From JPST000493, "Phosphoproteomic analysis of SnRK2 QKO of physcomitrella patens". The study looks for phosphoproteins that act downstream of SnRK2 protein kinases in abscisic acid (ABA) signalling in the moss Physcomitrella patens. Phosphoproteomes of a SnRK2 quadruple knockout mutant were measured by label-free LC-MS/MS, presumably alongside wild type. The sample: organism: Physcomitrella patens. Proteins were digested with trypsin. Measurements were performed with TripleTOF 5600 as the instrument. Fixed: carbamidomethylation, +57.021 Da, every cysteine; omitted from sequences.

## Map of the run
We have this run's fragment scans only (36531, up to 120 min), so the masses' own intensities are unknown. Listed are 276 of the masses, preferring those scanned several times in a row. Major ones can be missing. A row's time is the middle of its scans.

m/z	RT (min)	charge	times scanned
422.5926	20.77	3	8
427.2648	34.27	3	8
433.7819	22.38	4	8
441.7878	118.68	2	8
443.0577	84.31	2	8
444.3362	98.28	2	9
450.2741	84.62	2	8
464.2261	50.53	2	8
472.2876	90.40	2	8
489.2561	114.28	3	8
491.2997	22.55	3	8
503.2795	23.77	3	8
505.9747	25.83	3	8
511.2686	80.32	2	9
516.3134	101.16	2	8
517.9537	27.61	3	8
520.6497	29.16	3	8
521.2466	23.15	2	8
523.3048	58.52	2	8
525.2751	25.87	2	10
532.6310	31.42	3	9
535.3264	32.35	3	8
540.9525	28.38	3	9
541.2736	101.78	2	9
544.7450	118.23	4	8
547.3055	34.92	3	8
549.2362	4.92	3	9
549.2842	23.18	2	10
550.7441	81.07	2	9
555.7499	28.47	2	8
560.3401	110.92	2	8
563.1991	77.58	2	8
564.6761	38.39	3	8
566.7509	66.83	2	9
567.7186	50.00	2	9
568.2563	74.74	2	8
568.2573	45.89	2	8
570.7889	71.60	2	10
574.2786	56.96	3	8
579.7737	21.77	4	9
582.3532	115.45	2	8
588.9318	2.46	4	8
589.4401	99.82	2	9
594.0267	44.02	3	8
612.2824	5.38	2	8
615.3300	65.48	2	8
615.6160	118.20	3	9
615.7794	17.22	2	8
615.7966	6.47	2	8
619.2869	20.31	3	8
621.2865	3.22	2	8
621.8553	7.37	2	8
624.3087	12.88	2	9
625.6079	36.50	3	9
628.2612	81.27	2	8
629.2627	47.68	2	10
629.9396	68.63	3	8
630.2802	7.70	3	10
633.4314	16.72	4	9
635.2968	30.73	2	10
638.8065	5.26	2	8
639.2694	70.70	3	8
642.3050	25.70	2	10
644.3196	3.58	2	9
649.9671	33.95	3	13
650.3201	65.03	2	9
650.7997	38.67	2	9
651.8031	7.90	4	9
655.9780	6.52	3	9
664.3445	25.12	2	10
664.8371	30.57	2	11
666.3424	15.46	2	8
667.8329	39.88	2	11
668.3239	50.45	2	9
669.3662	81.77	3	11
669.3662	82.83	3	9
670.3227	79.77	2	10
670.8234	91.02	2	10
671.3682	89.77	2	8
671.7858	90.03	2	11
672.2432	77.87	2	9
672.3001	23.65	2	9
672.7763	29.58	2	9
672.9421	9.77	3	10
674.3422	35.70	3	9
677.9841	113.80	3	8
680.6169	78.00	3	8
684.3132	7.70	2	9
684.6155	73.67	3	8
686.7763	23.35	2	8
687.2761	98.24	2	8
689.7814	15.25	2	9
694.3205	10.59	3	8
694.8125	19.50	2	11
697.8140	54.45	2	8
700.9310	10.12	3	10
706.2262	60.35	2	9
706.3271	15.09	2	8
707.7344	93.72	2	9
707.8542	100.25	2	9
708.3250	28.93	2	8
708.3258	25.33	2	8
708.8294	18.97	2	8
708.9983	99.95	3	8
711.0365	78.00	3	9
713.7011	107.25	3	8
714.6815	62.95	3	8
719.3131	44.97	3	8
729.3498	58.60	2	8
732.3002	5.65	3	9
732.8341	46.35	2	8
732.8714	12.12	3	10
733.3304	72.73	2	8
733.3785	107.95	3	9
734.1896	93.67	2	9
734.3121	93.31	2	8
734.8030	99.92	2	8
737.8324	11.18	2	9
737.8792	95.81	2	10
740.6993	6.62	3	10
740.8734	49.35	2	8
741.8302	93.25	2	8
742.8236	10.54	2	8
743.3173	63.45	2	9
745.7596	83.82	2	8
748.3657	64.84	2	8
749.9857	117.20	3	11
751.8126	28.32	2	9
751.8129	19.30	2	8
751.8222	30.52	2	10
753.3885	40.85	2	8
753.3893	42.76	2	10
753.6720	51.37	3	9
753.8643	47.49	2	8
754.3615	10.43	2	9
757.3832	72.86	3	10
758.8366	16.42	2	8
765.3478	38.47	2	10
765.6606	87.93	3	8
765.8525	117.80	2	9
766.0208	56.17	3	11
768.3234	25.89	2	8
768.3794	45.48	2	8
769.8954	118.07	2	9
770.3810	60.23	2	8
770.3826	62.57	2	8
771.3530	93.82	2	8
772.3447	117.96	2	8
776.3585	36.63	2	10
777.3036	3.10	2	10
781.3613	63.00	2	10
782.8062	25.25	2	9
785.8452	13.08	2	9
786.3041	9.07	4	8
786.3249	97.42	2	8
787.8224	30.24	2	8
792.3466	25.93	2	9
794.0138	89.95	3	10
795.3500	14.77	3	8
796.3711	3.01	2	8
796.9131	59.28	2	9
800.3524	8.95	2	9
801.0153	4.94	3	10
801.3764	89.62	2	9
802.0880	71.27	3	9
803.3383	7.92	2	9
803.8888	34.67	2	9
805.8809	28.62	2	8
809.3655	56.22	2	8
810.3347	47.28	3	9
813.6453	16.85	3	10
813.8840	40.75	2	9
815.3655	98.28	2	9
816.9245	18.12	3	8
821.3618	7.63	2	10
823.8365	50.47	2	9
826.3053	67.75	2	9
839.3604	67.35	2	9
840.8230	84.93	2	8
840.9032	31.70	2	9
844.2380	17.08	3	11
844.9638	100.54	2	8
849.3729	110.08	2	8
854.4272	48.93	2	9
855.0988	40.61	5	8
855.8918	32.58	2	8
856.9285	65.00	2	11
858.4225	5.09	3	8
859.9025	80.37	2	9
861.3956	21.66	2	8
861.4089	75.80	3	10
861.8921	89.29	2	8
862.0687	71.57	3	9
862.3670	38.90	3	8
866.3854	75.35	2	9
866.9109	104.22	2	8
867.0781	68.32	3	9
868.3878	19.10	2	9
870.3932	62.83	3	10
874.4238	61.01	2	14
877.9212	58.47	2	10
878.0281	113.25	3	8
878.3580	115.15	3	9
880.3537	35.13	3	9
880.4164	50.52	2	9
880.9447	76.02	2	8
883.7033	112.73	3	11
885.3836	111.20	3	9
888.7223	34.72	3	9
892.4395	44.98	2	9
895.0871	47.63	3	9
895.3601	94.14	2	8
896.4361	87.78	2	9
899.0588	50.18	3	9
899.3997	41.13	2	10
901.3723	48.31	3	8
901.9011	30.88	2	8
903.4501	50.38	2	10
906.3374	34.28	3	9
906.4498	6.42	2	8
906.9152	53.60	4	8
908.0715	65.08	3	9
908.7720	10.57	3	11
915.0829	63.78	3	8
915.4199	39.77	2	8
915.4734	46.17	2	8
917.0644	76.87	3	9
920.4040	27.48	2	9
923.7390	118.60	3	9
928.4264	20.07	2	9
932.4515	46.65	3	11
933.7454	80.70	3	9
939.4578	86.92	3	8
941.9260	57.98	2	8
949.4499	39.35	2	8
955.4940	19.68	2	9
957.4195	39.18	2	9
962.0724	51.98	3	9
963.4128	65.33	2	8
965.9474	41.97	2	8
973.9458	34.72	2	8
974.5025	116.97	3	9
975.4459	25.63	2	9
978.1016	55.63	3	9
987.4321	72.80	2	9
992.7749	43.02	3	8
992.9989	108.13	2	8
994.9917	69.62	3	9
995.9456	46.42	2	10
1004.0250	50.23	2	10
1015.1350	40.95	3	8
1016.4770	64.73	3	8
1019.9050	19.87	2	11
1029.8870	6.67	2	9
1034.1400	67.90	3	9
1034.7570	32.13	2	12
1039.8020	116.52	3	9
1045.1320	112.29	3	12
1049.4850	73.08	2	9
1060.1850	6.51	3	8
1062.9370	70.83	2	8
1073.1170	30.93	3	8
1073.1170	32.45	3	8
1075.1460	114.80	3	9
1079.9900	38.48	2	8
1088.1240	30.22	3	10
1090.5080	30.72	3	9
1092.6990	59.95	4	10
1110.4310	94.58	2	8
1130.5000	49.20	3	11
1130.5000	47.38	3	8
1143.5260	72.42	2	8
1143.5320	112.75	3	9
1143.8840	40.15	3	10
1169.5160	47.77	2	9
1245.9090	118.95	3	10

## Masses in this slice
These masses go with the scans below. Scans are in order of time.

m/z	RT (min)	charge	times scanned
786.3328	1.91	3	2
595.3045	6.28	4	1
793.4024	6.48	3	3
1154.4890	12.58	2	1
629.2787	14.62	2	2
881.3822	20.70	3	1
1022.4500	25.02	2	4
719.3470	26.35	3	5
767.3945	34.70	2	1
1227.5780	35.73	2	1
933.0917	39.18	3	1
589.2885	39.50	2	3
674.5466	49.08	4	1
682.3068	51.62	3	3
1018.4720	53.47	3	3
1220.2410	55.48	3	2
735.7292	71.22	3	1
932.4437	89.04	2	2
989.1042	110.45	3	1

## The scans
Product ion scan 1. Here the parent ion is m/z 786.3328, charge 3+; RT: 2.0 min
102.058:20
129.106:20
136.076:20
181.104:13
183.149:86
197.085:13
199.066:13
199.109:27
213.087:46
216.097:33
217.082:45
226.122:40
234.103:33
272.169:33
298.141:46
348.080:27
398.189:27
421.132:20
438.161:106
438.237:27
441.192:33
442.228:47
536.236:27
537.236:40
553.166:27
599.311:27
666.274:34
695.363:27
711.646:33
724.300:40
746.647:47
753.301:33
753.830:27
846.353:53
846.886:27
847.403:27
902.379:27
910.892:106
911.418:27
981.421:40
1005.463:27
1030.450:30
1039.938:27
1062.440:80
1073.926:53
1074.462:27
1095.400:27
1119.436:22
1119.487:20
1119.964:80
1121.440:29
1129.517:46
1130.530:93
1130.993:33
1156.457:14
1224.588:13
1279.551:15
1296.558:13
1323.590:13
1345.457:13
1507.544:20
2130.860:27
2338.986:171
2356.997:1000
Peaks accounted for: 2357.00: p; 438.16: b4; 910.89: y16++; 846.35: y15++; 537.24: b5; 666.27: b6; 272.17: y2; 753.30: b7; 846.89: b16++; 902.38: b17-H2O++; 911.42: y17-H3PO4++; 421.13: b4-NH3
Leading candidate: (pyro)-QNPDVESVGANEEPDKEPS(ph)PR
Estimated probability: 0.65
Next best: another sequence or form, probability 0.35

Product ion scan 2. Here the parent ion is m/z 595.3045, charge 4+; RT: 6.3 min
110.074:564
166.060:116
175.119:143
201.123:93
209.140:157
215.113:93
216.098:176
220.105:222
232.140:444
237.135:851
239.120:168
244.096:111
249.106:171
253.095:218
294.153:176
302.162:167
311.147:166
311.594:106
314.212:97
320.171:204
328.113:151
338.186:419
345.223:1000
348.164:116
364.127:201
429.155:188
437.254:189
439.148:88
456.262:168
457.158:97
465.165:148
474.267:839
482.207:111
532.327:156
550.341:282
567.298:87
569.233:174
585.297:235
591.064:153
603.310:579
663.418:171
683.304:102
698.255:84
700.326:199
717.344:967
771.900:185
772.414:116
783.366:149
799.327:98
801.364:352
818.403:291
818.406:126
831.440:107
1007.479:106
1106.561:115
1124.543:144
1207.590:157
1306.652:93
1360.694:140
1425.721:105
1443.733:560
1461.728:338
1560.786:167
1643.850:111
Peaks accounted for: 345.22: y3; 717.34: y6; 237.14: b2; 474.27: y4; 603.31: y5; 110.07: H immonium; 1443.73: b13-H2O; 232.14: y2; 338.19: b3; 801.36: y7-NH3; 1461.73: b13; 818.40: y7; 550.34: b5; 585.30: y5-H2O; 253.10: internal HD; 320.17: b3-H2O; 700.33: y12++; 437.25: b4; 771.90: b14-H2O++; 216.10: internal TN; 663.42: b6; 456.26: y4-H2O; 302.16: y5++; 1560.79: b14; 209.14: a2; 532.33: b5-H2O; 175.12: y1; 1360.69: b12; 1643.85: b15-H2O; 831.44: b15++; 201.12: internal TV; 215.11: y2-NH3
Leading candidate: VHTVLISTQHDETVTNEEIGR
Estimated probability: 0.99

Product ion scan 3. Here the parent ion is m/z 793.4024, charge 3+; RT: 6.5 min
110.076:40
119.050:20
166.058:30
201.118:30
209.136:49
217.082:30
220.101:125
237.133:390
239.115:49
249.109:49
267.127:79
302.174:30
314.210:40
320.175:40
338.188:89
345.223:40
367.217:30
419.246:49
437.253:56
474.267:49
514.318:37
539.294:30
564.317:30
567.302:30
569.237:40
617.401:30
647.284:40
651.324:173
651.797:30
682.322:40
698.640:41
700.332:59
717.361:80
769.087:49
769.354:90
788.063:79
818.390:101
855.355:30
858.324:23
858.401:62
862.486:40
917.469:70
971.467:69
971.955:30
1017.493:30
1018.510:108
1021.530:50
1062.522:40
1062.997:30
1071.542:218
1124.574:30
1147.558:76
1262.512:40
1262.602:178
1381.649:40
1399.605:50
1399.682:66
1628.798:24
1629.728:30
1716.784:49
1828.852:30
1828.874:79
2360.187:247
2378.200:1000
The same neutral mass as scan 2, at another charge and at about the same time. Recurring here: scan 2's b2, b3, b4, y3, y4, y6, y7 and y12++.
Peaks accounted for: 2378.20: p; 237.13: b2; 1071.54: y19++; 1262.60: y11; 1018.51: y9; 818.39: y7; 338.19: b3; 717.36: y6; 1828.87: y16; 1147.56: y10; 917.47: y8; 971.47: y17++; 858.40: y15++; 700.33: y12++; 437.25: b4; 209.14: a2; 419.25: b4-H2O; 474.27: y4; 314.21: internal TVL; 320.18: b3-H2O; 345.22: y3; 1062.52: y19-H2O++; 1381.65: y12-H2O; 302.17: internal IST; 1017.49: b18++
Leading candidate: VHTVLISTQHDETVTNEEIGR
Estimated probability: 0.99

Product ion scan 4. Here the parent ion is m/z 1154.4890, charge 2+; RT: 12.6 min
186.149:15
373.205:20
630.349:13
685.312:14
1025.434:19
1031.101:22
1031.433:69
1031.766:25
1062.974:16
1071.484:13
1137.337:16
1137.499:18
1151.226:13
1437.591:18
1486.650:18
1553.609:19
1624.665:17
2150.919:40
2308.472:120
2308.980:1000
Peaks accounted for: 373.21: y3; 1437.59: y13; 685.31: b8; 630.35: y6
Leading candidate: SAPSAAAEADDEGDFDETGVEPK
Estimated probability: 0.60
Next best: another sequence or form, probability 0.40

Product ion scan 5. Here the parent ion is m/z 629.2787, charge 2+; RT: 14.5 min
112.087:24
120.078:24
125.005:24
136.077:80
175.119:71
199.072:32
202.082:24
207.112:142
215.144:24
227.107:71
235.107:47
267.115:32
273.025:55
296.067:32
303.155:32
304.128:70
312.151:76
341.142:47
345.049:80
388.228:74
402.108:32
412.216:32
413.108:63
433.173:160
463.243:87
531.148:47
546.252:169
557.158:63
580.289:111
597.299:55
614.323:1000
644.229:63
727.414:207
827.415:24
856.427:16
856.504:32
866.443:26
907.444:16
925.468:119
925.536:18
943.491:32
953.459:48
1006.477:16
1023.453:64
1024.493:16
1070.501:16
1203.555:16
Peaks accounted for: 614.32: y5; 727.41: y6; 546.25: b5-H3PO4; 433.17: b4-H3PO4; 207.11: a2; 925.47: y8-H3PO4; 580.29: p-H3PO4++; 463.24: y8-H3PO4++; 136.08: Y immonium; 388.23: y3; 175.12: y1; 304.13: b3-H3PO4; 1023.45: y8; 644.23: b5; 597.30: y5-NH3; 235.11: b2; 531.15: b4; 402.11: b3; 112.09: R-NH3 immonium
Leading candidate: AYS(ph)ELPENVR
Estimated probability: 0.99

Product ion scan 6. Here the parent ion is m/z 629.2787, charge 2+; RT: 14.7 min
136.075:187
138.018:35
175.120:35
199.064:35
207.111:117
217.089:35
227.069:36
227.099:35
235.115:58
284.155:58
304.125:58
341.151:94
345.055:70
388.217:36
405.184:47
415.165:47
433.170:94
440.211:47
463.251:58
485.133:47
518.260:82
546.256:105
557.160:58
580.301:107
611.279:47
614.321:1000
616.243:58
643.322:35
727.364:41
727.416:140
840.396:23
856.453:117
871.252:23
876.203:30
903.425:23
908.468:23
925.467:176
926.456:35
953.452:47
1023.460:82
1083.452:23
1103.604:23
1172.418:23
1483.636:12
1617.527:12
Same precursor as scan 5 and at about the same time. The peaks in common include scan 5's y1, y6 and y8.
Peaks accounted for: 136.08: Y immonium; 727.42: y6; 207.11: a2; 856.45: y7; 580.30: p-H3PO4++; 546.26: b5-H3PO4; 341.15: internal PEN; 433.17: b4-H3PO4; 1023.46: y8; 175.12: y1; 643.32: b6-H3PO4; 1083.45: b9
Leading candidate: AYS(ph)ELPENVR
Estimated probability: 0.99

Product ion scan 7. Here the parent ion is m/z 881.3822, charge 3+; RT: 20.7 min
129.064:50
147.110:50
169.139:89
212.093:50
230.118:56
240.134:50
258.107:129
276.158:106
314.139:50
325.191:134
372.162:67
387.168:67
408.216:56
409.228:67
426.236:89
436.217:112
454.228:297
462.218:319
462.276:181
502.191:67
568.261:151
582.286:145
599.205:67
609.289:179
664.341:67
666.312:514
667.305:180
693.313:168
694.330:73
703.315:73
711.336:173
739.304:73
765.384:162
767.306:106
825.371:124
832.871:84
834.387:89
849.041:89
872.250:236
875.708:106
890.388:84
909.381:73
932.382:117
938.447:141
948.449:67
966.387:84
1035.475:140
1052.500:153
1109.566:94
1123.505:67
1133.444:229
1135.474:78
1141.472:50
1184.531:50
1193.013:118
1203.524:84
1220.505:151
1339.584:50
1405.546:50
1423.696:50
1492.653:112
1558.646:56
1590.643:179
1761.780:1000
Peaks accounted for: 666.31: y6; 462.22: y4; 454.23: b4; 1133.44: y10; 609.29: y5; 1590.64: y15; 711.34: b6; 693.31: b6-H2O; 765.38: y7; 1052.50: b9; 1220.51: y11; 582.29: b5; 938.45: b8; 1035.48: b9-NH3; 258.11: b2; 825.37: b7; 1193.01: y22++; 932.38: y8; 436.22: b4-H2O; 1492.65: b14-NH3; 276.16: y2; 767.31: y14++; 875.71: p-NH3+++; 426.24: a4; 834.39: y8-H3PO4; 966.39: y18++; 1135.47: y21-H2O++; 909.38: y17++; 948.45: y9-H3PO4; 230.12: a2
Leading candidate: EQPVQENLNGPSESSNS(ph)VGFGEEK
Estimated probability: 0.98

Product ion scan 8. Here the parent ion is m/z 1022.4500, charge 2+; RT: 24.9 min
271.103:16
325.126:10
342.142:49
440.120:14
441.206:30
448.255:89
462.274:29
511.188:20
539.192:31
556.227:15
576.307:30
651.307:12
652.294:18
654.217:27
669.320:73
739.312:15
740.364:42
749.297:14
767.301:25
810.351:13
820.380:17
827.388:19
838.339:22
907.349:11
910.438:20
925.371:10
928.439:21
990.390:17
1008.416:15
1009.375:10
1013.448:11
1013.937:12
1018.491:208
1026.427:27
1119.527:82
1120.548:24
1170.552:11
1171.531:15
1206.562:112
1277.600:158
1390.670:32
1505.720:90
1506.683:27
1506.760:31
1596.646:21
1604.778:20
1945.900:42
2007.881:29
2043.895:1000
Peaks accounted for: 2043.90: p; 1018.49: y9; 1277.60: y12; 1206.56: y11; 1505.72: y14; 448.26: y4; 1119.53: y10; 669.32: b7-H3PO4; 342.14: b4-H3PO4; 740.36: b8-H3PO4; 1390.67: y13; 539.19: b5; 576.31: y5; 441.21: b5-H3PO4; 1026.43: b10; 654.22: b6; 767.30: b7; 838.34: b8; 1596.65: b15; 928.44: b10-H3PO4; 1604.78: y15; 827.39: b9-H3PO4; 820.38: y7; 271.10: b3-H3PO4; 556.23: b6-H3PO4; 1008.42: b10-H2O; 440.12: b4; 749.30: b7-H2O; 1013.94: p-NH3++; 907.35: b9-H2O; 1013.45: p-H2O++; 925.37: b9; 1009.38: b10-NH3
Leading candidate: S(ph)NSAVDIASTPTEDQPGFK
Estimated probability: 0.65
Next best: SNS(ph)AVDIASTPTEDQPGFK, probability 0.30
The fragments leave the site open.

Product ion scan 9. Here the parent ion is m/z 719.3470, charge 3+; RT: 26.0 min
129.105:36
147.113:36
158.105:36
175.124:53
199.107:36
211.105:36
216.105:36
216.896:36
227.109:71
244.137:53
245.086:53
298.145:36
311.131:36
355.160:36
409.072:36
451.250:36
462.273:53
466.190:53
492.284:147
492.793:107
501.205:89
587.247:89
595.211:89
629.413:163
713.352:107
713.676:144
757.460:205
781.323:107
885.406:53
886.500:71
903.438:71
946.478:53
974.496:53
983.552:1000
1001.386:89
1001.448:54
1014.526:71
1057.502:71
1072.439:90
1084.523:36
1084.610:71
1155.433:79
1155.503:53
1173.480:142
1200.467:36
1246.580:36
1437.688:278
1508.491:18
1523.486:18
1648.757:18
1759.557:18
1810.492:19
Peaks accounted for: 983.55: y8; 757.46: y6; 492.28: y8++; 713.68: p-NH3+++; 1173.48: b11; 713.35: p-H2O+++; 781.32: b7-H2O; 1072.44: b10; 501.21: b9++; 587.25: b11++; 1001.39: b9; 886.50: y7; 1084.61: y9; 244.14: b2; 199.11: internal TP; 355.16: internal PEQ
Leading candidate: SRS(ph)TTSVSDATPEQIEIVR
Estimated probability: 0.25
Next best: SRSTTS(ph)VSDATPEQIEIVR, probability 0.15; SRSTT(ph)SVSDATPEQIEIVR, probability 0.15; SRST(ph)TSVSDATPEQIEIVR, probability 0.15; another sequence or form, probability 0.30
The fragments leave the site open.

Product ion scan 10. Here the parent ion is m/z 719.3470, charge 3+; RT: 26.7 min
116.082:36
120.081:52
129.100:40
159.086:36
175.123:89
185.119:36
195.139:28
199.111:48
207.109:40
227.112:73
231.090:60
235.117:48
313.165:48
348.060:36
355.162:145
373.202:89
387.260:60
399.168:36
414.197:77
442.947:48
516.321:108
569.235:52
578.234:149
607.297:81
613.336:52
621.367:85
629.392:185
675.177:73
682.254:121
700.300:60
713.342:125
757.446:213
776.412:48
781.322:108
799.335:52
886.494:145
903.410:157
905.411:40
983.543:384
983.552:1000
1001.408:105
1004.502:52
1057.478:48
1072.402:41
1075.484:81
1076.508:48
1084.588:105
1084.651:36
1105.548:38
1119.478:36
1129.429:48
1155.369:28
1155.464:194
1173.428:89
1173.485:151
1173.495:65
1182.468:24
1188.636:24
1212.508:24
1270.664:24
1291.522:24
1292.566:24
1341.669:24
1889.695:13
Peaks accounted for: 983.55: y8; 757.45: y6; 1155.46: b11-H2O; 629.39: y5; 903.41: b9-H3PO4; 1173.49: b11; 578.23: b11-H2O++; 355.16: internal PEQ; 886.49: y7; 713.34: p-H2O+++; 682.25: b6-H2O; 781.32: b7-H2O; 516.32: y4; 1001.41: b9; 1084.59: y9; 1075.48: b11-H3PO4; 227.11: b2-NH3; 700.30: b13++; 799.34: b7; 313.17: b3-H3PO4; 1270.66: y11
Leading candidate: SRS(ph)TTSVSDATPEQIEIVR
Estimated probability: 0.55
Next best: S(ph)RSTTSVSDATPEQIEIVR, probability 0.20; SRST(ph)TSVSDATPEQIEIVR, probability 0.15; SRSTT(ph)SVSDATPEQIEIVR, probability 0.05
The fragments leave the site open.

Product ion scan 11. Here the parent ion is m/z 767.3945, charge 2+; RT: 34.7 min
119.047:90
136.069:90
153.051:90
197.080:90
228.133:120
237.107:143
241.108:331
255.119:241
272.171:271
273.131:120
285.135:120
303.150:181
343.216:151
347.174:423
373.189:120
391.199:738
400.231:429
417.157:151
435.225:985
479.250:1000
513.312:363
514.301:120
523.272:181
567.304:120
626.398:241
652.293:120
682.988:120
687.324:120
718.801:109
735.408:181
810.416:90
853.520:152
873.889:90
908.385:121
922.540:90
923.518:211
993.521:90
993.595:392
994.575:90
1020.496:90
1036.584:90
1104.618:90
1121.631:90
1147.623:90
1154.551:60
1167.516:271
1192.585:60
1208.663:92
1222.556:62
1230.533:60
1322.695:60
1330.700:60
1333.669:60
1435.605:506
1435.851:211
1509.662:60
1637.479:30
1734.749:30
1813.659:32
Peaks accounted for: 400.23: y4; 513.31: y5; 272.17: y2; 626.40: y6; 853.52: y9; 908.39: b9; 228.13: b2; 1208.66: y13-H3PO4; 810.42: b9-H3PO4; 922.54: y10-H3PO4; 1036.58: b11-H3PO4; 1121.63: y12-H3PO4
Leading candidate: INSQAS(ph)GGLILGAPR
Estimated probability: 0.95

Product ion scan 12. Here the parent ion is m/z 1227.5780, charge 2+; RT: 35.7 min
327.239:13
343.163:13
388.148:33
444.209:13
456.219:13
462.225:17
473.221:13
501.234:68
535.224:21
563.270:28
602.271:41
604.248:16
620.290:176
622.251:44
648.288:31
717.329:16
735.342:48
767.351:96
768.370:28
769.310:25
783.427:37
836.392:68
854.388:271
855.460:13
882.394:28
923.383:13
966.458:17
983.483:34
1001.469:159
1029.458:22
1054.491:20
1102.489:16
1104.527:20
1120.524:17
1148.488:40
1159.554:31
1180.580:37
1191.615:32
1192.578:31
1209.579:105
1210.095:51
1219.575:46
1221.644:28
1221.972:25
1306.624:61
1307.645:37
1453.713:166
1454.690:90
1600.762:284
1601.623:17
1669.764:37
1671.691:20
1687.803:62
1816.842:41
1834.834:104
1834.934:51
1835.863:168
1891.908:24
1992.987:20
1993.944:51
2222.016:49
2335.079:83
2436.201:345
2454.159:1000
Peaks accounted for: 2454.16: p; 1600.76: b15; 854.39: y8; 620.29: y6; 1453.71: b14; 1001.47: y9; 1834.83: b17; 767.35: y7; 2335.08: b22; 836.39: y8-H2O; 1687.80: b16; 1306.62: b13; 2222.02: b21; 602.27: y6-H2O; 1816.84: b17-H2O; 783.43: b8; 1669.76: b16-H2O; 388.15: internal GTND; 1191.62: b12; 1159.55: b22-NH3++; 563.27: y5; 1891.91: b18; 462.23: y4; 1102.49: b21-H2O++; 343.16: internal NDL; 444.21: y4-H2O
Leading candidate: AALVADEIAEHADFFSFGTNDLT
Estimated probability: 0.99

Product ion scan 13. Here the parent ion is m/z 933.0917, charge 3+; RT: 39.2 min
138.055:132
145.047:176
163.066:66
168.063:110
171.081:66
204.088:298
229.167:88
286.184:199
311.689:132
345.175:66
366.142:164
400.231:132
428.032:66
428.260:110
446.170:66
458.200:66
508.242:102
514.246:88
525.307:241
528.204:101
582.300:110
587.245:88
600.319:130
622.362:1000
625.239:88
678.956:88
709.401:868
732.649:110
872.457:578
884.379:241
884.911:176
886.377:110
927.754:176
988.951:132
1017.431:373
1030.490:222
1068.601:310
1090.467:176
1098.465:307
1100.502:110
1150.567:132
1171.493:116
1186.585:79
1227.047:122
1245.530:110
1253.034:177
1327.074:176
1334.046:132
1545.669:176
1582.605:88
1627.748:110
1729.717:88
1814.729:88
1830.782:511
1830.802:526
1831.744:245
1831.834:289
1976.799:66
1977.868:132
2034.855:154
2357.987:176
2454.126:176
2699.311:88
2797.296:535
Peaks accounted for: 622.36: y6; 709.40: y7; 872.46: y8; 1068.60: y10; 525.31: y5; 884.38: y16++; 1030.49: b11; 1090.47: y20-H2O++; 311.69: y6++; 1227.05: y23++; 428.26: y4; 587.25: internal PGTPM(ox)S; 345.18: b4; 446.17: internal PSM(ox)N
Leading candidate: GVSTPGTPM(ox)SVSS(ph)PSM(ox)NPVYSPPPGVR
Estimated probability: 0.60
Next best: GVSTPGTPM(ox)SVSSPS(ph)M(ox)NPVYSPPPGVR, probability 0.15; GVSTPGTPM(ox)SVS(ph)SPSM(ox)NPVYSPPPGVR, probability 0.05; another sequence or form, probability 0.20
The fragments leave the site open.

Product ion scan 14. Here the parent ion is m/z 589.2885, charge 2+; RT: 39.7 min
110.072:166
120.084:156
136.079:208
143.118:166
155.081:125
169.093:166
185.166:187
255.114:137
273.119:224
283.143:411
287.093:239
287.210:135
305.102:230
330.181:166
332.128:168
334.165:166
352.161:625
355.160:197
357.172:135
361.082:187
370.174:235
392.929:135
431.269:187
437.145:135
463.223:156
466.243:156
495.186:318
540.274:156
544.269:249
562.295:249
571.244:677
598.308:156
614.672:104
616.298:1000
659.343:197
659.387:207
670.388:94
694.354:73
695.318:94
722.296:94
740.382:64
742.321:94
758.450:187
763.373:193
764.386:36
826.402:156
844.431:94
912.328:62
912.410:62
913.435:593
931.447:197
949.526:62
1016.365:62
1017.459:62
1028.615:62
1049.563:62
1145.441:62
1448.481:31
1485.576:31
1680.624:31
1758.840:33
Peaks accounted for: 616.30: y6; 283.14: internal PGQ; 562.30: b5; 370.17: internal PGQS; 659.34: b6; 763.37: y7; 185.17: a2; 334.17: y3; 120.08: F immonium; 844.43: b8
Leading candidate: LVDSFPGQSID
Estimated probability: 0.95

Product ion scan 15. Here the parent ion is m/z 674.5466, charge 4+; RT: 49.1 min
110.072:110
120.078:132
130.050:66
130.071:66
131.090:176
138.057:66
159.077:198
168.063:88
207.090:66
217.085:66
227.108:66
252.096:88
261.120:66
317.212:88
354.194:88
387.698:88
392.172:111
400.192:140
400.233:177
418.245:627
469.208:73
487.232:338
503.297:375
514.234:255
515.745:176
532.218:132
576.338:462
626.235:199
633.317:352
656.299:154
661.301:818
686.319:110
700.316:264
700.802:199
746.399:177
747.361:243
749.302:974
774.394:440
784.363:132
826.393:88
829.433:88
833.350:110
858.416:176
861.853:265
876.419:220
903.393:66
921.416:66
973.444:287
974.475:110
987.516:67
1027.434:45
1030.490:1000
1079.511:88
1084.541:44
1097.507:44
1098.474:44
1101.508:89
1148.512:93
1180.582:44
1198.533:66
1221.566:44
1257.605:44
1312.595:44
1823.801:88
Peaks accounted for: 1030.49: y9; 749.30: b14++; 661.30: b7; 774.39: b8; 503.30: y4; 487.23: y8++; 973.44: y8; 861.85: b17++; 700.32: b14-H3PO4++; 514.23: b6; 747.36: y6; 876.42: y7; 159.08: internal AS; 515.75: y9++; 858.42: y7-H2O; 400.19: b4; 120.08: F immonium; 532.22: b15+++; 784.36: b16-H3PO4++; 110.07: H immonium; 833.35: b16++; 1148.51: y21++; 1101.51: y10; 317.21: y3; 387.70: b8++; 1823.80: y17-H3PO4; 921.42: b9; 1312.60: y12; 1180.58: y11-H2O
Leading candidate: RGADGGFIM(ox)S(ph)ASHNPAGPEEDWGIK
Estimated probability: 0.65
Next best: RGADGGFIM(ox)SAS(ph)HNPAGPEEDWGIK, probability 0.30
The fragments leave the site open.

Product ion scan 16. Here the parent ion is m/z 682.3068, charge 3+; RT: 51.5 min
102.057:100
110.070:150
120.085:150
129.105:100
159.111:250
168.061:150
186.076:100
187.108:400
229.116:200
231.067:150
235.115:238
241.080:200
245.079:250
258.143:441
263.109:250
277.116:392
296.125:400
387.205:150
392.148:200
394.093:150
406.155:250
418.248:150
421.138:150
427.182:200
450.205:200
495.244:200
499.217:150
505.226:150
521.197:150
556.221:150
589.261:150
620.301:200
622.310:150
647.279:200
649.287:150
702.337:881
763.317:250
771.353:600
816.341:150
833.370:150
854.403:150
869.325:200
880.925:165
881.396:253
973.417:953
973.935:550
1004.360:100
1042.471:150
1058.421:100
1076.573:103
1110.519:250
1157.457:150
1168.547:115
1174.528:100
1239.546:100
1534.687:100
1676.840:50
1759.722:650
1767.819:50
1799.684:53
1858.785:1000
Peaks accounted for: 1858.79: y15; 973.42: y16++; 702.34: y6; 1759.72: y14; 771.35: y7-H3PO4; 258.14: y2-H2O; 187.11: b2; 277.12: internal FE; 159.11: a2; 1110.52: y9; 229.12: internal VE; 392.15: internal EDF; 427.18: internal PEAE; 869.33: y7; 880.93: y15-H3PO4++; 499.22: y8++; 556.22: internal PEAEE; 1239.55: y10
Leading candidate: VSVEDFEELKS(ph)PEAEEK
Estimated probability: 0.99

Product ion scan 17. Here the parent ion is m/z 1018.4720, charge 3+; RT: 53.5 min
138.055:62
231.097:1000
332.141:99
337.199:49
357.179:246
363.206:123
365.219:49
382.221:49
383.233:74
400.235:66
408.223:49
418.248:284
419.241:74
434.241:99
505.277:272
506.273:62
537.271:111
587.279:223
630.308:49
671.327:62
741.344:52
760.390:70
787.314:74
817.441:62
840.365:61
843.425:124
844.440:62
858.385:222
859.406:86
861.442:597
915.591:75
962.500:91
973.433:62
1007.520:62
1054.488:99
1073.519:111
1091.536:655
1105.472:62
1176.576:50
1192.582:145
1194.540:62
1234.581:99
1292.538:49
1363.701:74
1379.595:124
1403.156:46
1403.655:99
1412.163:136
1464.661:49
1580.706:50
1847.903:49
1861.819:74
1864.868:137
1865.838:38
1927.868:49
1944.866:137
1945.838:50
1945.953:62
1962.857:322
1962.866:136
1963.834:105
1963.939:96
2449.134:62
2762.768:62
Peaks accounted for: 231.10: y2; 1091.54: y12; 505.28: internal PPPAAA; 357.18: internal TGPT; 858.39: b9; 1192.58: y13; 1944.87: b20-H2O; 1962.87: b20; 1073.52: y12-H2O; 332.14: y3; 434.24: internal PPPAA; 1861.82: b19; 2449.13: b26-H2O; 840.37: b9-H2O; 1945.84: b20-NH3; 408.22: internal PPAAA; 1292.54: b13
Leading candidate: VETGPTSDAPVS(ph)ASNSPLATPPPAAAPSATPD
Estimated probability: 0.45
Next best: VETGPTSDAPVSASNS(ph)PLATPPPAAAPSATPD, probability 0.35; VETGPTSDAPVSAS(ph)NSPLATPPPAAAPSATPD, probability 0.10
The fragments leave the site open.

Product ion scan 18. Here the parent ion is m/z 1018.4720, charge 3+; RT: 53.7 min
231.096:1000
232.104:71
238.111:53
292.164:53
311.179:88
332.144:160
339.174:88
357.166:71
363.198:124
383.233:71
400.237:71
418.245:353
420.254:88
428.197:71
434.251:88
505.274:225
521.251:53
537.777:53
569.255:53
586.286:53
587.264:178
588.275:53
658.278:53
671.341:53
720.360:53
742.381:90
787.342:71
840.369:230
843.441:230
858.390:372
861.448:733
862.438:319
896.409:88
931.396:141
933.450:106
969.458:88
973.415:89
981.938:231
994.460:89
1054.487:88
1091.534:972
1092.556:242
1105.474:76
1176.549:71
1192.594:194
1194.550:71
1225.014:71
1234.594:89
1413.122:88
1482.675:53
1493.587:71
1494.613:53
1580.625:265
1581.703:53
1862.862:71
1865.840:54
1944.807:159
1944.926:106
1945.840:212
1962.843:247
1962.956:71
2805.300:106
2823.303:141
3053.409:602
Peaks accounted for: 231.10: y2; 1091.53: y12; 858.39: b9; 1580.63: b16; 1962.84: b20; 840.37: b9-H2O; 505.27: internal PPPAAA; 1945.84: b20-NH3; 1192.59: y13; 587.26: y6; 332.14: y3; 2823.30: b30; 363.20: internal PPPA; 2805.30: b30-H2O; 1054.49: b11; 787.34: b8; 1194.55: b13-H2O; 1482.68: b16-H3PO4; 292.16: internal PPP; 569.26: y6-H2O
Leading candidate: VETGPTSDAPVSASNS(ph)PLATPPPAAAPSATPD
Estimated probability: 0.45
Next best: VETGPTSDAPVS(ph)ASNSPLATPPPAAAPSATPD, probability 0.30; VETGPTSDAPVSAS(ph)NSPLATPPPAAAPSATPD, probability 0.15
The fragments leave the site open.

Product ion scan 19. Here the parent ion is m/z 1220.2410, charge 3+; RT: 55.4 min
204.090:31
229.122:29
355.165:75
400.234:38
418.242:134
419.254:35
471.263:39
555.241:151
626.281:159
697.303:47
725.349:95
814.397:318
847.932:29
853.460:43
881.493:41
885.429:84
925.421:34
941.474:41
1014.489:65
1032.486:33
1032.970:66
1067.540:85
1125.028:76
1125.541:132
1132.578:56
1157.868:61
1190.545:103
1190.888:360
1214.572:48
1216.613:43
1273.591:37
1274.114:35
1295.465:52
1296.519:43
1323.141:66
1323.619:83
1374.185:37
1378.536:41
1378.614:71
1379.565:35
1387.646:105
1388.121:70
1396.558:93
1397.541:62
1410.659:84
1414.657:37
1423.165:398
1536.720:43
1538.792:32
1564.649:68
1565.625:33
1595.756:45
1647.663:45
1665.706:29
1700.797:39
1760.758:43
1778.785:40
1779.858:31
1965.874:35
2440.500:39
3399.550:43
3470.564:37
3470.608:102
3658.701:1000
Peaks accounted for: 3658.70: p; 1423.17: b27++; 814.40: y9; 555.24: internal PGAEAE; 1387.65: b26++; 1396.56: b12; 885.43: y10; 1410.66: y15; 1125.03: b21++; 1378.61: b26-H2O++; 1388.12: y28++; 1564.65: b14; 1323.14: b25++; 1014.49: y11; 1214.57: p-NH3+++; 1647.66: b15-H2O; 3399.55: b33; 1760.76: b16-H2O; 1378.54: b12-H2O; 1778.79: b16; 1374.19: b27-H3PO4++; 3470.56: b34; 1414.66: b27-NH3++; 1273.59: b24++; 1274.11: b25-H3PO4++; 1538.79: y16; 1665.71: b15; 229.12: b2; 847.93: y18++
Leading candidate: VEVAEEARSEDT(ph)PATIGEVGKPEAVEAPGAEAEAVA
Estimated probability: 0.45
Next best: VEVAEEARS(ph)EDTPATIGEVGKPEAVEAPGAEAEAVA, probability 0.40
The fragments leave the site open.

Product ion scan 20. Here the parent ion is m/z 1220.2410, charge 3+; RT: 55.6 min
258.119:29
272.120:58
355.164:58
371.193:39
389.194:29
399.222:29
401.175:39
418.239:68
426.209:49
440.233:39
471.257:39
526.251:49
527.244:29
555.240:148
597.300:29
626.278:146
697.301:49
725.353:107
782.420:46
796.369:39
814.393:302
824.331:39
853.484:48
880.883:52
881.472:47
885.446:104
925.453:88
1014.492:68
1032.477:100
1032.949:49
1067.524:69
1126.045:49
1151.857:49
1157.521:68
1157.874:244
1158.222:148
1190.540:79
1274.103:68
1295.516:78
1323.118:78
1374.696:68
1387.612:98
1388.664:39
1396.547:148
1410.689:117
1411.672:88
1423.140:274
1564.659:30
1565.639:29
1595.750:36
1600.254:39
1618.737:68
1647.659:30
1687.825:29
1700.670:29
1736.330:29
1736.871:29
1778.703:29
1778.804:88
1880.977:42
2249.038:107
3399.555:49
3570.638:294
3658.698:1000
Peaks accounted for: 3658.70: p; 814.39: y9; 1423.14: b27++; 555.24: internal PGAEAE; 1396.55: b12; 1410.69: y15; 2249.04: b21; 885.45: y10; 1032.48: b19++; 1778.80: b16; 1295.52: b11; 1323.12: b25++; 1014.49: y11; 355.16: internal EAPG; 880.88: b16-H2O++; 526.25: internal PEAVE; 3399.56: b33; 371.19: y4-H2O; 796.37: y9-H2O; 1600.25: b31++; 1564.66: b14; 1647.66: b15-H2O; 1736.33: b35-H3PO4++; 399.22: b4
Leading candidate: VEVAEEARS(ph)EDTPATIGEVGKPEAVEAPGAEAEAVA
Estimated probability: 0.80
Next best: VEVAEEARSEDT(ph)PATIGEVGKPEAVEAPGAEAEAVA, probability 0.05
The fragments leave the site open.

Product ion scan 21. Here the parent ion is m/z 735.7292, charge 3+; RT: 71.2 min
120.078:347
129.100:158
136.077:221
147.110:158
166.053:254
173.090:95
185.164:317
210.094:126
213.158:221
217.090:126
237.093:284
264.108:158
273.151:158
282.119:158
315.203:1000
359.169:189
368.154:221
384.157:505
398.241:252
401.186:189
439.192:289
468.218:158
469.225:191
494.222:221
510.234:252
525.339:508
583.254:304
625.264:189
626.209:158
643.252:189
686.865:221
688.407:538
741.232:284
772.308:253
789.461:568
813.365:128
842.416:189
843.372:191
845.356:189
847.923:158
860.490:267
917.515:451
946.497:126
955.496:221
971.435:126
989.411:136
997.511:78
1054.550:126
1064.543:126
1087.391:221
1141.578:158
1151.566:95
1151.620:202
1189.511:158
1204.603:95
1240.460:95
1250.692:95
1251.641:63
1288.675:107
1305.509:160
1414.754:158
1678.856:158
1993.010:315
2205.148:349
Peaks accounted for: 315.20: y3; 789.46: y7; 688.41: y6; 525.34: y5; 917.52: y9; 120.08: F immonium; 185.16: a2; 1993.01: y19; 860.49: y8; 398.24: b4; 136.08: Y immonium; 213.16: b2; 955.50: b9; 1151.62: y11; 1141.58: b11; 147.11: y1; 264.11: internal SGH-H2O; 282.12: internal SGH; 847.92: y16++; 1054.55: b10; 1288.68: b12; 1250.69: y12
Leading candidate: VINAISGHYVSFGATYPIPAK
Estimated probability: 0.99

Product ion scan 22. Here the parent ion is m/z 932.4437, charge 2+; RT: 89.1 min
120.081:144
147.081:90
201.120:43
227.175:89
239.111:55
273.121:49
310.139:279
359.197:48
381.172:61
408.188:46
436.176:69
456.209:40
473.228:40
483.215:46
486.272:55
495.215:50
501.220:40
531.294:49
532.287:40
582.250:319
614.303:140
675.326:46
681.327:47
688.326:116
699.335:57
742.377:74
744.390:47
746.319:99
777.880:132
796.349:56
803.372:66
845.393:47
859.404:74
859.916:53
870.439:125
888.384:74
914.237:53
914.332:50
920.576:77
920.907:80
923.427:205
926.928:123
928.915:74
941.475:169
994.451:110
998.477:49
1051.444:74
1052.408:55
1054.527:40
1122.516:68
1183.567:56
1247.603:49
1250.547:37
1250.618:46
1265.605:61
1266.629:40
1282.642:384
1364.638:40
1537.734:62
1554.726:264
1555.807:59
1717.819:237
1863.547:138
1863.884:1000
Peaks accounted for: 1863.88: p; 1282.64: b14; 582.25: y5; 310.14: y2; 1554.73: b17; 1717.82: b18; 923.43: y9; 941.48: b10; 614.30: b7; 870.44: b9; 994.45: y10; 227.18: internal LL; 742.38: b8; 1122.52: y11; 1537.73: b17-NH3; 381.17: y3; 1265.61: b14-NH3; 1183.57: b13; 495.22: y4; 273.12: internal SNA; 998.48: b11; 681.33: y6; 483.22: b6-H2O
Leading candidate: DSAGGLLQQAGNAVSNAYQ
Estimated probability: 0.99

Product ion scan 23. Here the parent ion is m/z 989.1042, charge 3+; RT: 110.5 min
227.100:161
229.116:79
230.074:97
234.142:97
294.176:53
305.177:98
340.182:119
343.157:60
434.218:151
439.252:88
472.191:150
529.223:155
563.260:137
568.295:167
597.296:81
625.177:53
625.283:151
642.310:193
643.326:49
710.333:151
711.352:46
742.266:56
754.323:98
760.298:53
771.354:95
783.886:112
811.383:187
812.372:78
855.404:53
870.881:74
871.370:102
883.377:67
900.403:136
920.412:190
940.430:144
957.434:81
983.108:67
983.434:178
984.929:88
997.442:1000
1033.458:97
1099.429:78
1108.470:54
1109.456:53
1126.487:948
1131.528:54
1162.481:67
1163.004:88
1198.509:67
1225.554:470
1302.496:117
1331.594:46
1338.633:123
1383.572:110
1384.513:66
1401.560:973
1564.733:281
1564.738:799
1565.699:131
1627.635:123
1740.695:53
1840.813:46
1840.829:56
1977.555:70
Peaks accounted for: 997.44: y9; 1401.56: b13; 1126.49: y10; 1564.74: y14; 1225.55: y11; 642.31: b6; 811.38: y7; 983.43: p-NH3+++; 568.30: internal PELVE; 227.10: internal PE; 529.22: b5; 434.22: y4; 625.28: b6-NH3; 710.33: y6; 940.43: y8; 563.26: y5; 900.40: b8; 1338.63: y12; 1627.64: b15; 1302.50: b12; 1383.57: b13-H2O; 305.18: y3; 754.32: b7-NH3; 1033.46: y19++; 230.07: b2; 234.14: y2; 771.35: b7; 439.25: internal VPEL; 957.43: b9; 229.12: internal VE; 883.38: b8-NH3; 983.11: p-H2O+++; 1162.48: y21++; 1384.51: b13-NH3; 343.16: b3; 1108.47: y10-H2O; 1109.46: y10-NH3
Leading candidate: DNLEGIEEGDDDVPELVEGETFEEASK
Estimated probability: 0.99

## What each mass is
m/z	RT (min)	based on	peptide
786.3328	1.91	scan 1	(pyro)-QNPDVESVGANEEPDKEPS(ph)PR (uncertain)
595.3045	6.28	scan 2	VHTVLISTQHDETVTNEEIGR
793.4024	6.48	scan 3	VHTVLISTQHDETVTNEEIGR
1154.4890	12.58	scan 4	SAPSAAAEADDEGDFDETGVEPK (uncertain)
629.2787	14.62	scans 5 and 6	AYS(ph)ELPENVR
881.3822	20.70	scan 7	EQPVQENLNGPSESSNS(ph)VGFGEEK
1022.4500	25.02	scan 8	S(ph)NSAVDIASTPTEDQPGFK (site uncertain)
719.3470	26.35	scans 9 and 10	SRS(ph)TTSVSDATPEQIEIVR (site uncertain)
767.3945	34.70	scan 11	INSQAS(ph)GGLILGAPR
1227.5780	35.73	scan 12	AALVADEIAEHADFFSFGTNDLT
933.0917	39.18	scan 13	GVSTPGTPM(ox)SVSS(ph)PSM(ox)NPVYSPPPGVR (site uncertain)
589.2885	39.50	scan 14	LVDSFPGQSID
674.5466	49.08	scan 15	RGADGGFIM(ox)S(ph)ASHNPAGPEEDWGIK (site uncertain)
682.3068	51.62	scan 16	VSVEDFEELKS(ph)PEAEEK
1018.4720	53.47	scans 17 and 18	VETGPTSDAPVSASNS(ph)PLATPPPAAAPSATPD (site uncertain)
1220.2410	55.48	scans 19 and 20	VEVAEEARS(ph)EDTPATIGEVGKPEAVEAPGAEAEAVA (site uncertain)
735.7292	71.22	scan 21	VINAISGHYVSFGATYPIPAK
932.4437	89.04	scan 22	DSAGGLLQQAGNAVSNAYQ
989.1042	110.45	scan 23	DNLEGIEEGDDDVPELVEGETFEEASK